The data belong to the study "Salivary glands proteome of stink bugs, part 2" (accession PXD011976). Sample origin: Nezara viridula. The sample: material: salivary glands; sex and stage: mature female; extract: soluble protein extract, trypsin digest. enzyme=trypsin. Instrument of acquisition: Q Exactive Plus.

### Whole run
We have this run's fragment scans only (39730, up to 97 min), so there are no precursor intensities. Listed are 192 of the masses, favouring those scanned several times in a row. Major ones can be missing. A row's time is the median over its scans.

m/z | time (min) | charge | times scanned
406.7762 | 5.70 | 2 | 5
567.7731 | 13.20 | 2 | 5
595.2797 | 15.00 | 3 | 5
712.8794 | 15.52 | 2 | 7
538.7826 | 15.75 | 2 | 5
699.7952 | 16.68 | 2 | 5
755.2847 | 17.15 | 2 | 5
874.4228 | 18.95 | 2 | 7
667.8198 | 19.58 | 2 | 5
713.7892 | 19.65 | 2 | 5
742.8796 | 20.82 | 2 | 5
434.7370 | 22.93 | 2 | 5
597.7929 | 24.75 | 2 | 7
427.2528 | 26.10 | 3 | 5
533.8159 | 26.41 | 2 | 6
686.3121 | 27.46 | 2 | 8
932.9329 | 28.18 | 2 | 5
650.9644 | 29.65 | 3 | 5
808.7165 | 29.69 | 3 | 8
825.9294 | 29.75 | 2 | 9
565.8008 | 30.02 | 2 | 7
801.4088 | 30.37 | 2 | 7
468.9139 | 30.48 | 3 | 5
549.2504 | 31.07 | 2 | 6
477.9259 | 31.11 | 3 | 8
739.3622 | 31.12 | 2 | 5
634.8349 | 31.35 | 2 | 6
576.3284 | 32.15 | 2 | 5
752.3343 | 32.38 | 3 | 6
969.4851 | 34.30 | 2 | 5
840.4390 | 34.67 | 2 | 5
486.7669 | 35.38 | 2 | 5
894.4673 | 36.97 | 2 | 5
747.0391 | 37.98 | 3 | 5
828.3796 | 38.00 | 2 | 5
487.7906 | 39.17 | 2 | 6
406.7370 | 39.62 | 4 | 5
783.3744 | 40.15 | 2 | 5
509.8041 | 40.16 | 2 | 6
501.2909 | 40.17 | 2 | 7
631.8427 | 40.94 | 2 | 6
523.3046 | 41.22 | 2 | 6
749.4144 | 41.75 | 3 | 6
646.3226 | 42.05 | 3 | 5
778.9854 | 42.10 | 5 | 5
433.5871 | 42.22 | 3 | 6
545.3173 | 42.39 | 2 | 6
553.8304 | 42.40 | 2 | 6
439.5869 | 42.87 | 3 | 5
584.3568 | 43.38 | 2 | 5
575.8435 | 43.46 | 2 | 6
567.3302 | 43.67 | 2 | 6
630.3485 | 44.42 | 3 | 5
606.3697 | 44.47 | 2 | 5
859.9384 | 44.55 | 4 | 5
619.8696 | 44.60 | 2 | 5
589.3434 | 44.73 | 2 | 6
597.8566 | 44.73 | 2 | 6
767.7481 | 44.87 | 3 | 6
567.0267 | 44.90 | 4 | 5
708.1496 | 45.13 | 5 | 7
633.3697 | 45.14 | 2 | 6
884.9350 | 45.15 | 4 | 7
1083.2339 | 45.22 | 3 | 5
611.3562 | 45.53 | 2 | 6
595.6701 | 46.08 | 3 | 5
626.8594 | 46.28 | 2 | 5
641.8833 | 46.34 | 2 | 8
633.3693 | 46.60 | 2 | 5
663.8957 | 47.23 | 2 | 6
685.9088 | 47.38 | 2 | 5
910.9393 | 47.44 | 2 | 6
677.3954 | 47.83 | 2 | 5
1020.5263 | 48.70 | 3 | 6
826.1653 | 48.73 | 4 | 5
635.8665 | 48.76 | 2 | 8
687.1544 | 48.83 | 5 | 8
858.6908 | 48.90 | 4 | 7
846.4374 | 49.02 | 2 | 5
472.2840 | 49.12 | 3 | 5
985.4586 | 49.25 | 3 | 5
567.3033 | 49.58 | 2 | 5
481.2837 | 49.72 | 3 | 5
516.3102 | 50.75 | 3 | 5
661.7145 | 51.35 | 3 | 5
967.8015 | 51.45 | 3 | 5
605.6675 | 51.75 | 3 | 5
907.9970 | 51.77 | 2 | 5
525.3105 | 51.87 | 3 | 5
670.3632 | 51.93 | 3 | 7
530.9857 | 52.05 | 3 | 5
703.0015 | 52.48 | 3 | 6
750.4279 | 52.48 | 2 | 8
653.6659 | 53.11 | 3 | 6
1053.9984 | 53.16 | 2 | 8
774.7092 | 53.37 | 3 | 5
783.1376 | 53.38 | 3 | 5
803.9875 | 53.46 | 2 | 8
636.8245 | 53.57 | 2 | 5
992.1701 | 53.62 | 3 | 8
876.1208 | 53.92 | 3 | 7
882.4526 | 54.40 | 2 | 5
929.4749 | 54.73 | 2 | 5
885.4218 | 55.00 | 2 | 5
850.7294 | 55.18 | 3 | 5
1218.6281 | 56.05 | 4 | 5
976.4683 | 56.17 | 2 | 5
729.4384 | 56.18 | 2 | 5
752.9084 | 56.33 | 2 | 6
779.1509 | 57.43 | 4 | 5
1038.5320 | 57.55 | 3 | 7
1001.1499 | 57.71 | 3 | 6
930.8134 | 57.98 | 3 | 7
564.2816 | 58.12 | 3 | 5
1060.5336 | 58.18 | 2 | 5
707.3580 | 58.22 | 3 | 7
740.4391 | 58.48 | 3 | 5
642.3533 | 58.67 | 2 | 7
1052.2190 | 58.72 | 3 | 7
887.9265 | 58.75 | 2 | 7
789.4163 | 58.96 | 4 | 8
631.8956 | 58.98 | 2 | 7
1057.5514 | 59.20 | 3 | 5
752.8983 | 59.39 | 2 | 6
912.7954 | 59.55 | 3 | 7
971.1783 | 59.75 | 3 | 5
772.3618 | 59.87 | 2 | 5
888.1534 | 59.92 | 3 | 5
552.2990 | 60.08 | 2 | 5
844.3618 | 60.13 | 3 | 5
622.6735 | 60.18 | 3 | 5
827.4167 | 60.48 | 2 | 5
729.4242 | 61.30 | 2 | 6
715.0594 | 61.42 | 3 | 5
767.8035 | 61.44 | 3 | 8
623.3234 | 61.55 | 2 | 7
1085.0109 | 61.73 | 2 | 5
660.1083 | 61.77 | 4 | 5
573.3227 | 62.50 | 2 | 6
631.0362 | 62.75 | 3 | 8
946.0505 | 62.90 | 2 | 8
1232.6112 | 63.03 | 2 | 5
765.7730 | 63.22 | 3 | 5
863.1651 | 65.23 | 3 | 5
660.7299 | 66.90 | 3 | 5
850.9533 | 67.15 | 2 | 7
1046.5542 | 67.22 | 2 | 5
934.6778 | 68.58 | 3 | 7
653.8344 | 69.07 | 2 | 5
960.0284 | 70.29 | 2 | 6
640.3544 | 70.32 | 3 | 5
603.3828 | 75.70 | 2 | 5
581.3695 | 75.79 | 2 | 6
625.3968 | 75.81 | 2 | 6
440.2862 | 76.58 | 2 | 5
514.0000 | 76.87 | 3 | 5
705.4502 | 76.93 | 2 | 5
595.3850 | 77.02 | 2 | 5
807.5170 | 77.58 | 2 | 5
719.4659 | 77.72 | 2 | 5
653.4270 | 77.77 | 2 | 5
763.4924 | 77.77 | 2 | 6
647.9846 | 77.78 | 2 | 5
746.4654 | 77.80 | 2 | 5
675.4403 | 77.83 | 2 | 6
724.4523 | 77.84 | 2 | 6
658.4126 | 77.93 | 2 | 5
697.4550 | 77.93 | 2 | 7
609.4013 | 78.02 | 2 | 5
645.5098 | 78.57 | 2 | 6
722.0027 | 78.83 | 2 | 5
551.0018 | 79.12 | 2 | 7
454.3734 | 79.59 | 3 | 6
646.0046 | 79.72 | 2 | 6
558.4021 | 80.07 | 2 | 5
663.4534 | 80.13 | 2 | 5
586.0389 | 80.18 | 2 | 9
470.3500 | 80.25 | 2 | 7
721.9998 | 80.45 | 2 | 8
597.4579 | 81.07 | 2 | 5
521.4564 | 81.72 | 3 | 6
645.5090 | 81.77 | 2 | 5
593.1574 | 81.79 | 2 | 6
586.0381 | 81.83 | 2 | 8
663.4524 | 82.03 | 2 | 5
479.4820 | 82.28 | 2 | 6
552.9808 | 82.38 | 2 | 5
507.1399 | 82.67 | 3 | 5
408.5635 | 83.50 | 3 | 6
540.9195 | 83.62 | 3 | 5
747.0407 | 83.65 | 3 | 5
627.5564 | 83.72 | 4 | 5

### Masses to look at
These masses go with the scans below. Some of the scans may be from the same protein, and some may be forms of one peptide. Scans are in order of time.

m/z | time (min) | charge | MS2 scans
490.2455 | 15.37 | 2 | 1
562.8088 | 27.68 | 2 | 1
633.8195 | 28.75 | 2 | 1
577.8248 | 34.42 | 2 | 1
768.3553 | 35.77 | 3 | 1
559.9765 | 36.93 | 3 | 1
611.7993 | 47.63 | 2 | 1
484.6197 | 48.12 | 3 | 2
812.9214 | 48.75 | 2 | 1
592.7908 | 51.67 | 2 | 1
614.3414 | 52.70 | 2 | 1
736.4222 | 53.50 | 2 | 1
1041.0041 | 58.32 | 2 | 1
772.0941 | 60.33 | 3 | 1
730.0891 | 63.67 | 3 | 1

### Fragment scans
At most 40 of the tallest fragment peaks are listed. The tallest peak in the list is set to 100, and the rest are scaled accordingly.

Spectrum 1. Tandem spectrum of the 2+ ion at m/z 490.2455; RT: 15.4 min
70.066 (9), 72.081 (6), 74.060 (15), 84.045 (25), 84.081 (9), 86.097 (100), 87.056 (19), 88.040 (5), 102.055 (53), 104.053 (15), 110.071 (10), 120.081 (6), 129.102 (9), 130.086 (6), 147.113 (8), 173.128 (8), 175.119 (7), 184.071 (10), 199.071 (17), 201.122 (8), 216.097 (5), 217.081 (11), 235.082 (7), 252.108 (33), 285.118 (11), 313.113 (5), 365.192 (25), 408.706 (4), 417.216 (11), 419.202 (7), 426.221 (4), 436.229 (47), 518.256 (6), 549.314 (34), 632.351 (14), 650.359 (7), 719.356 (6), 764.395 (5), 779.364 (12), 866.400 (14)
Fragment matches:
84.081 → K-NH3 immonium
86.097 → L/I immonium
87.056 → N immonium
88.040 → D immonium
120.081 → F immonium
129.102 → y1-H2O
130.086 → y1-NH3
147.113 → y1
173.128 → a2
201.122 → b2
518.256 → y5
779.364 → y7
866.400 → y8
Shortlist: {"ISNFNAADK": 0.99}

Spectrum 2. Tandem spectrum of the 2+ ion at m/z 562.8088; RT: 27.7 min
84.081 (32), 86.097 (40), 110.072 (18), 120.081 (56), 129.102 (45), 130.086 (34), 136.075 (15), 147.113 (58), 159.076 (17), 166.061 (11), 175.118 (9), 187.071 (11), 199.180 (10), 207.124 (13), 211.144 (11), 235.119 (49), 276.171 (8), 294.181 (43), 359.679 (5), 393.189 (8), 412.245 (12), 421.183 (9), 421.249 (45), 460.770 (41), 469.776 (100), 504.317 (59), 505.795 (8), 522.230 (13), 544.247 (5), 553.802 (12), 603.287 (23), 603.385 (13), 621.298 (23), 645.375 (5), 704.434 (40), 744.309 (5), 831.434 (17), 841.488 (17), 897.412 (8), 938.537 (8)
Fragment matches:
84.081 → K-NH3 immonium
86.097 → L/I immonium
110.072 → H immonium
120.081 → F immonium
129.102 → y1-H2O
130.086 → y1-NH3
147.113 → y1
159.076 → a2
187.071 → b2
207.124 → int PH-CO
211.144 → int PL
235.119 → int PH
276.171 → y2-H2O
294.181 → y2
359.679 → b7++
393.189 → a4
412.245 → y7-H2O++
421.183 → b4
421.249 → y7++
460.770 → y8-H2O++
469.776 → y8++
504.317 → y4
522.230 → b5
553.802 → prec-H2O++
603.287 → b6-H2O
603.385 → y5
621.298 → b6
645.375 → int PHTVPL
704.434 → y6
831.434 → b8
841.488 → y7
938.537 → y8
Shortlist: {"DAPHTVPLFK": 0.99}

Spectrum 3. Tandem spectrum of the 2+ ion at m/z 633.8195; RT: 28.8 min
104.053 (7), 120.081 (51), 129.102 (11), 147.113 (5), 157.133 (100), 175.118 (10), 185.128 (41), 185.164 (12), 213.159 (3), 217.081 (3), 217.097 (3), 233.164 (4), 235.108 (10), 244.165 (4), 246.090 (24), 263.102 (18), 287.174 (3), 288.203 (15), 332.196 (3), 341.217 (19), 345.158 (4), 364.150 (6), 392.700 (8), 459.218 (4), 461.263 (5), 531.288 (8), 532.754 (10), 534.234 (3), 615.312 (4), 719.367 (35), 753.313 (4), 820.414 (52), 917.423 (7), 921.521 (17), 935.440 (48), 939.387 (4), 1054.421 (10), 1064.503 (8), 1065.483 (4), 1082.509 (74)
Fragment matches:
120.081 → F immonium
157.133 → a2
175.118 → y1
185.128 → b2
217.081 → int DT
235.108 → int FD-CO
263.102 → int FD
288.203 → y2
332.196 → b3
364.150 → int FDT
459.218 → y8-H2O++
531.288 → y4
532.754 → y9-H2O++
615.312 → y5-NH3
719.367 → y6
820.414 → y7
917.423 → y8-H2O
935.440 → y8
1064.503 → y9-H2O
1065.483 → y9-NH3
1082.509 → y9
Shortlist: {"AIFDTSTNEIR": 0.99}

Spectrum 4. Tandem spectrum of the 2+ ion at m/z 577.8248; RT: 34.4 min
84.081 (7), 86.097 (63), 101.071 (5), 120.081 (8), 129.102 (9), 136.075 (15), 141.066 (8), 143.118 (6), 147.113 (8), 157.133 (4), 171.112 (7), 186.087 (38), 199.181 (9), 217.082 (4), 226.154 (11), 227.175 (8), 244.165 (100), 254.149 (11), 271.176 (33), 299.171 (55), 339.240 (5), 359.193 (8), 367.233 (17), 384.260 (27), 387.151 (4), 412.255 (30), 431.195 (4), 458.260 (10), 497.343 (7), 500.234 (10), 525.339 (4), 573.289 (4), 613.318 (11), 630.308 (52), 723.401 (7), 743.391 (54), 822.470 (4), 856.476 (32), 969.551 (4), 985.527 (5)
Fragment matches:
84.081 → K-NH3 immonium
86.097 → L/I immonium
129.102 → y1-H2O
143.118 → int LG-CO
147.113 → y1
171.112 → int LG
186.087 → b3
199.181 → int LL-CO
226.154 → y2-H2O
227.175 → int LL
244.165 → y2
271.176 → a4
299.171 → b4
359.193 → y3
384.260 → a5
387.151 → int GDVD
412.255 → b5
458.260 → y4
497.343 → a6
525.339 → b6
573.289 → y5
630.308 → y6
743.391 → y7
856.476 → y8
969.551 → y9
Shortlist: {"GGALLLGDVDPK": 0.99}

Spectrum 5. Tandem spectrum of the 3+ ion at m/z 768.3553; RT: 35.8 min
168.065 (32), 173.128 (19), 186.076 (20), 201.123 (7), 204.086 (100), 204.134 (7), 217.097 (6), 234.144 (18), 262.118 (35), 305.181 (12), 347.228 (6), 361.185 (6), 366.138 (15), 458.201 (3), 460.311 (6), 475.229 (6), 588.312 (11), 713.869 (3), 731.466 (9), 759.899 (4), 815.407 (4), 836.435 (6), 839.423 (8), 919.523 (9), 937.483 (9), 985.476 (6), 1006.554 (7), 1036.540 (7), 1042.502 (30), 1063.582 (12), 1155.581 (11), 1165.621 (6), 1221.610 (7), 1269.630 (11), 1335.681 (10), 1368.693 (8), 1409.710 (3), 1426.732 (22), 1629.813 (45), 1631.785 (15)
Fragment matches:
168.065 → ox HexNAc-2H2O
186.076 → ox HexNAc-H2O
201.123 → y4-NH3++
204.086 → ox HexNAc
204.134 → y2
262.118 → b2
305.181 → y3
361.185 → b3
366.138 → ox HexHexNAc
458.201 → b4-NH3
475.229 → b4
588.312 → b5
713.869 → Y0++
815.407 → Y1++
839.423 → y8
1165.621 → y11
1426.732 → Y0
1629.813 → Y1
Shortlist: {"FNVNLGSYNITGK, glycosylated (about 876 Da of glycan, composition uncertain)": 0.90}

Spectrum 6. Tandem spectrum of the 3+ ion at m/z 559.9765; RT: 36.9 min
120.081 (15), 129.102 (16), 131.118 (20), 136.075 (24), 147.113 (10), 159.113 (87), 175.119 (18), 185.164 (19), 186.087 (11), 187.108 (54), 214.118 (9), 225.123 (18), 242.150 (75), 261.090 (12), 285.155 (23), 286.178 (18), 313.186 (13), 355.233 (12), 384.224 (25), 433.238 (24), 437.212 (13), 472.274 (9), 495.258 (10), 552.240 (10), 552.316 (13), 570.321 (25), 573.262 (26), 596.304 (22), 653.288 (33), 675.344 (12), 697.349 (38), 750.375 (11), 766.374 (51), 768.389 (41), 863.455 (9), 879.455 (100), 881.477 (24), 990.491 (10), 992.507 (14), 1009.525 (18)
Fragment matches:
129.102 → y1-H2O
136.075 → Y immonium
147.113 → y1
159.113 → a2
186.087 → int NA
187.108 → b2
214.118 → int VN
285.155 → int VNA
286.178 → b3
313.186 → int VVN
384.224 → int VVNA
433.238 → y4
552.316 → b6-H2O
570.321 → b6
596.304 → y5
697.349 → y6
750.375 → y7-H2O
768.389 → y7
863.455 → y8-H2O
881.477 → y8
992.507 → y9-NH3
1009.525 → y9
Shortlist: {"SVVVNAVQLATYSQAK": 0.99}
Probable co-eluting peptide: LQIITDFDR, charge 2, m/z 560.80; its peaks: y1 175.119, b2 242.150, b3 355.233, y3 437.212, y4 552.240, y5 653.288, y6 766.374, y7 879.455

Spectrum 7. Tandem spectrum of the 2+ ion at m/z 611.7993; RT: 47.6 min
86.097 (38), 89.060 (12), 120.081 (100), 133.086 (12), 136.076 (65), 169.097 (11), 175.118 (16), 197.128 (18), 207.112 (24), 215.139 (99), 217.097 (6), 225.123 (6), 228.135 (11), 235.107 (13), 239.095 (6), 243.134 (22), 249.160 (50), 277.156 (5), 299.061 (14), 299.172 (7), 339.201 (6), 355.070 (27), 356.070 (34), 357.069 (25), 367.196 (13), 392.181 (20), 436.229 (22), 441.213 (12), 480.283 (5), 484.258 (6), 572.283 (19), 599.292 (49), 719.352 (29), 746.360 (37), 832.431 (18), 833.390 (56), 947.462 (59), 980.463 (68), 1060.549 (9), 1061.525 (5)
Fragment matches:
86.097 → L/I immonium
120.081 → F immonium
136.076 → Y immonium
175.118 → y1
207.112 → int FS-CO
215.139 → a2
217.097 → int FS-H2O
225.123 → b2-H2O
235.107 → int FS
243.134 → b2
436.229 → y3
599.292 → y4
746.360 → y5
833.390 → y6
980.463 → y7
Shortlist: {"EIFSFYFNR": 0.99}

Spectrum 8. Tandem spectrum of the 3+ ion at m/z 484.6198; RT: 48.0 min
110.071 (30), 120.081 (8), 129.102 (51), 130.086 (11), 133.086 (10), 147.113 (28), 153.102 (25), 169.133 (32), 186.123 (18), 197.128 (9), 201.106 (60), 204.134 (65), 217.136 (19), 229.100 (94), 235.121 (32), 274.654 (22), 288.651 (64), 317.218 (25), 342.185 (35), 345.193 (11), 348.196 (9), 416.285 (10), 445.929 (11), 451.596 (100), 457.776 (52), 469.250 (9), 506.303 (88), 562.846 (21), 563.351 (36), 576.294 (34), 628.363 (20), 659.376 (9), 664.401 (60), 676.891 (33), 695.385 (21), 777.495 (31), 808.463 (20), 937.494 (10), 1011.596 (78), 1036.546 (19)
Fragment matches:
110.071 → H immonium
120.081 → F immonium
129.102 → y1-H2O
130.086 → y1-NH3
147.113 → y1
169.133 → a2
186.123 → y2-H2O
197.128 → b2
201.106 → int PM-CO
204.134 → y2
229.100 → int PM
235.121 → int PH
317.218 → y3
342.185 → int PML
416.285 → y4
451.596 → y12+++
457.776 → y8++
506.303 → y9++
562.846 → y10++
563.351 → y5
576.294 → int PMLPH
628.363 → y11++
664.401 → y6
676.891 → y12++
695.385 → int PHITFV
777.495 → y7
1011.596 → y9
Shortlist: {"VPMLPHITFVIGK": 0.99}

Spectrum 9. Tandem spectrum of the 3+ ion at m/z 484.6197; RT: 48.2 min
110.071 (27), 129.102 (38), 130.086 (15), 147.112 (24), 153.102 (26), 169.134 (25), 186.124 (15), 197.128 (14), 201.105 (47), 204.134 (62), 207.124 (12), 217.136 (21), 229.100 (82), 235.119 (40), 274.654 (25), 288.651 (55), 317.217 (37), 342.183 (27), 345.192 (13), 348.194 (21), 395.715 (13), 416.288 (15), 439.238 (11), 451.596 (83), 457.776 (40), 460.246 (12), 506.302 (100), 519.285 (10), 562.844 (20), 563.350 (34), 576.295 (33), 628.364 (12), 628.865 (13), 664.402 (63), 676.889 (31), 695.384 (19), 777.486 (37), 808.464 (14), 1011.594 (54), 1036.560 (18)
Same precursor as scan 8 and at about the same time. Shared peaks include that scan's y7, y8++, y9, y9++, y10++, y11++, y12++ and y12+++.
Fragment matches:
110.071 → H immonium
129.102 → y1-H2O
130.086 → y1-NH3
147.112 → y1
169.134 → a2
186.124 → y2-H2O
197.128 → b2
201.105 → int PM-CO
204.134 → y2
207.124 → int PH-CO
229.100 → int PM
235.119 → int PH
317.217 → y3
342.183 → int PML
348.194 → int TFV
416.288 → y4
439.238 → int PMLP
451.596 → y12+++
457.776 → y8++
506.302 → y9++
562.844 → y10++
563.350 → y5
576.295 → int PMLPH
628.364 → y11++
628.865 → y11++ iso1
664.402 → y6
676.889 → y12++
695.384 → int PHITFV
777.486 → y7
1011.594 → y9
1036.560 → b9
Shortlist: {"VPMLPHITFVIGK": 0.99}

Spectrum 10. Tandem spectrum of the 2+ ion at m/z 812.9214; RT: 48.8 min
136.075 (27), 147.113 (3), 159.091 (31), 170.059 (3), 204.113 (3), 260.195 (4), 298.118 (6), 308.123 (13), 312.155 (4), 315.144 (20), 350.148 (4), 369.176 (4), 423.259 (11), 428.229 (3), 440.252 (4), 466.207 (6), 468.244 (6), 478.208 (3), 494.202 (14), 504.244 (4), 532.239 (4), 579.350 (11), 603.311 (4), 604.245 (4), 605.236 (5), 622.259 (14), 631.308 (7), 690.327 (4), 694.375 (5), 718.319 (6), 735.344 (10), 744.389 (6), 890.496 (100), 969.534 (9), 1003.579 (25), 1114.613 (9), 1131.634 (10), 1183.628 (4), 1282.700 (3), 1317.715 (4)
Fragment matches:
136.075 → Y immonium
147.113 → y1
159.091 → W immonium
260.195 → y2
308.123 → b3
312.155 → int PVD
315.144 → int WQ
350.148 → int YW
369.176 → int PVDG
423.259 → y3
428.229 → int WQI
466.207 → a4
468.244 → int PVDGV
478.208 → int YWQ
494.202 → b4
579.350 → y5
604.245 → b5-H2O
605.236 → b5-NH3
622.259 → b5
631.308 → int PVDGVY
694.375 → y6
718.319 → b6-NH3
735.344 → b6
890.496 → y8
1003.579 → y9
1114.613 → y10-NH3
1131.634 → y10
1317.715 → y11
Shortlist: {"SGYWQIPVDGVYLK": 0.99}

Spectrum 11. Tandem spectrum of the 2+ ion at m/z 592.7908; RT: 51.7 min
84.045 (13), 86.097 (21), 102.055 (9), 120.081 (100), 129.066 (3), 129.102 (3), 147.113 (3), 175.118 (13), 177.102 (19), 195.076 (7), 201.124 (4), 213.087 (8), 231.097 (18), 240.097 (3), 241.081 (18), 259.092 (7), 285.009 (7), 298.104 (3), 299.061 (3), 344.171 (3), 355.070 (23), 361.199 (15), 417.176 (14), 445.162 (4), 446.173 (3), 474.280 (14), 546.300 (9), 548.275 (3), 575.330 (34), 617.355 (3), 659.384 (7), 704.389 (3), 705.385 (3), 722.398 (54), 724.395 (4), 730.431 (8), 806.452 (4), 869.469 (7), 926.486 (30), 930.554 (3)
Fragment matches:
84.045 → E-H2O immonium
86.097 → L/I immonium
102.055 → a1
120.081 → F immonium
175.118 → y1
231.097 → a2
241.081 → b2-H2O
259.092 → b2
298.104 → b3-H2O
344.171 → y2-NH3
361.199 → y2
474.280 → y3
575.330 → y4
704.389 → y5-H2O
705.385 → y5-NH3
722.398 → y5
869.469 → y6
926.486 → y7
Shortlist: {"EEGFFTLWR": 0.99}

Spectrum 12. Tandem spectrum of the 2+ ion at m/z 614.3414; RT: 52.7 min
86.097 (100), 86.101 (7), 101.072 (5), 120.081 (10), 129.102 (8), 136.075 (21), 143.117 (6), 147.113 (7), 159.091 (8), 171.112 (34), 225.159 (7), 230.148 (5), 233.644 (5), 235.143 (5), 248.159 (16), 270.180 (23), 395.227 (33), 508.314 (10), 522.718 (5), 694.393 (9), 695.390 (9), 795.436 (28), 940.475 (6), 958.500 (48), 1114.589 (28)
Fragment matches:
86.097 → L/I immonium
120.081 → F immonium
129.102 → y1-H2O
136.075 → Y immonium
143.117 → a2
147.113 → y1
159.091 → W immonium
171.112 → b2
230.148 → y2-H2O
248.159 → y2
270.180 → b3
395.227 → y3
508.314 → y4
694.393 → y5
795.436 → y6
958.500 → y7
1114.589 → y9
Shortlist: {"LGVYTWLFTK": 0.99}

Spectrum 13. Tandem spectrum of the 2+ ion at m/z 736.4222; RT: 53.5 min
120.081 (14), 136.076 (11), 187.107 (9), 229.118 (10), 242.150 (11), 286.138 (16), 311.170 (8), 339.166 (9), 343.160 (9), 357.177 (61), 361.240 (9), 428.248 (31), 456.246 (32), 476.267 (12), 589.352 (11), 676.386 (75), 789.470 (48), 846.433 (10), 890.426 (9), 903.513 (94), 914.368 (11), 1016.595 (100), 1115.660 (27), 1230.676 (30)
Fragment matches:
229.118 → int LD
242.150 → b3
286.138 → int GLD
339.166 → b4-H2O
357.177 → b4
361.240 → y3
428.248 → a5
456.246 → b5
476.267 → y4
589.352 → y5
676.386 → y6
789.470 → y7
903.513 → y8
1016.595 → y9
1115.660 → y10
1230.676 → y11
Shortlist: {"AGLDVLNISLDTLK": 0.99}

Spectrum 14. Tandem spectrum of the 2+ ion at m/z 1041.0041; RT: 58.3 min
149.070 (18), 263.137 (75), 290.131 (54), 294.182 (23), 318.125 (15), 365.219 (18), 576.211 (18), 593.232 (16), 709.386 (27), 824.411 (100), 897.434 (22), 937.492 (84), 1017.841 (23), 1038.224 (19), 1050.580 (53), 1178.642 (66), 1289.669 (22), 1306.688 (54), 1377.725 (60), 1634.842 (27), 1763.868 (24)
Fragment matches:
290.131 → a2
294.182 → y2
318.125 → b2
365.219 → y3
576.211 → b4
709.386 → y7
824.411 → y8
937.492 → y9
1050.580 → y10
1178.642 → y11
1289.669 → y12-NH3
1306.688 → y12
1377.725 → y13
1634.842 → y15
1763.868 → y16
Shortlist: {"WMEEQAQQLIDATTAAFK": 0.99}

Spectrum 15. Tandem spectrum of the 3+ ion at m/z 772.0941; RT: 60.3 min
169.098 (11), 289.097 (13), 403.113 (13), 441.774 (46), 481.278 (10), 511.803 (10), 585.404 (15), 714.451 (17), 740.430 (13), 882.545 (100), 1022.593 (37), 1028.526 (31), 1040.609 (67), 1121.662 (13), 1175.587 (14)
Fragment matches:
169.098 → int PA
289.097 → int C(cam)GA
441.774 → y8++
481.278 → b6-H2O
511.803 → y10-H2O++
585.404 → y5
714.451 → y6
740.430 → b9
882.545 → y8
1022.593 → y10-H2O
1028.526 → b12
1040.609 → y10
1121.662 → y11-H2O
1175.587 → b13
Shortlist: {"AGLGSLAGIC(cam)GAFVGTPAEIALIR": 0.90}

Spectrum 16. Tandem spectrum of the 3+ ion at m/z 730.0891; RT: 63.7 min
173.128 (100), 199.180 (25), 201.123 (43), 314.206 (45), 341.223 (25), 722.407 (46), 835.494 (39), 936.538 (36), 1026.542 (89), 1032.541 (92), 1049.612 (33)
Fragment matches:
173.128 → int LS-CO
201.123 → int LS
722.407 → y6
835.494 → y7
936.538 → y8
1026.542 → b9
1049.612 → y9
Shortlist: {"KPELLTTNEILTLSELFVK": 0.90}

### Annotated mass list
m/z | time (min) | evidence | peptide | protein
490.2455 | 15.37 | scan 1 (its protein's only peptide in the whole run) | ISNFNAADK | Ancient ubiquitous protein 1 (A0A9P0HPP5) (rests on one peptide)
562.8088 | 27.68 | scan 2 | DAPHTVPLFK | Peptidase A1 domain-containing protein (A0A9P0HIA7)
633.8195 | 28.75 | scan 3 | AIFDTSTNEIR | Peptidase A1 domain-containing protein (A0A9P0HIA7)
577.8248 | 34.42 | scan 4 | GGALLLGDVDPK | Peptidase A1 domain-containing protein (A0A9P0HIA7)
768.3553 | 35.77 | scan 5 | FNVNLGSYNITGK carrying about 876 Da of N-glycan of unsettled composition | Peptidase A1 domain-containing protein (A0A9P0HIA7)
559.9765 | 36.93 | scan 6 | SVVVNAVQLATYSQAK | Mitochondrial 2-oxoglutarate/malate carrier protein (A0A9P0HTZ0)
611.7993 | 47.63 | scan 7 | EIFSFYFNR | Peptidase A1 domain-containing protein (A0A9P0HIA7)
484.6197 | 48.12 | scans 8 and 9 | VPMLPHITFVIGK | Peptidase A1 domain-containing protein (A0A9P0HIA7)
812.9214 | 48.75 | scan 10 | SGYWQIPVDGVYLK | Peptidase A1 domain-containing protein (A0A9P0HIA7)
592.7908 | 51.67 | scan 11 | EEGFFTLWR | Mitochondrial 2-oxoglutarate/malate carrier protein (A0A9P0HTZ0)
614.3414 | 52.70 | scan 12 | LGVYTWLFTK | Mitochondrial 2-oxoglutarate/malate carrier protein (A0A9P0HTZ0)
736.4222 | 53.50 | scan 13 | AGLDVLNISLDTLK | Molybdenum cofactor biosynthesis protein 1 (A0A9P0E8I6)
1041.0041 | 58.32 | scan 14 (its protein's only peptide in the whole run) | WMEEQAQQLIDATTAAFK | U1 small nuclear ribonucleoprotein C (A0A9P0H9U6) (rests on one peptide)
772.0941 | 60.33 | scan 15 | AGLGSLAGIC(cam)GAFVGTPAEIALIR | Mitochondrial 2-oxoglutarate/malate carrier protein (A0A9P0HTZ0)
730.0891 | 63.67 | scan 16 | KPELLTTNEILTLSELFVK | Molybdenum cofactor biosynthesis protein 1 (A0A9P0E8I6)

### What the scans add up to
- Scans 2, 3, 4, 5, 7, 8, 9 and 10: 7 peptides of Peptidase A1 domain-containing protein (NEZAVI_LOCUS11329, A0A9P0HIA7). These scans cover residues 56-65, 130-142, 209-217, 224-235, 250-263, 278-288 and 318-330 of its 391 residues.
- Scans 6, 11, 12 and 15: 4 peptides of Mitochondrial 2-oxoglutarate/malate carrier protein (NEZAVI_LOCUS15292, A0A9P0HTZ0). These scans cover residues 91-100, 115-138, 166-174 and 183-198 of its 305 residues.
- Scans 13 and 16: 2 peptides of Molybdenum cofactor biosynthesis protein 1 (NEZAVI_LOCUS2848, A0A9P0E8I6). These scans cover residues 89-107 and 161-174 of its 584 residues.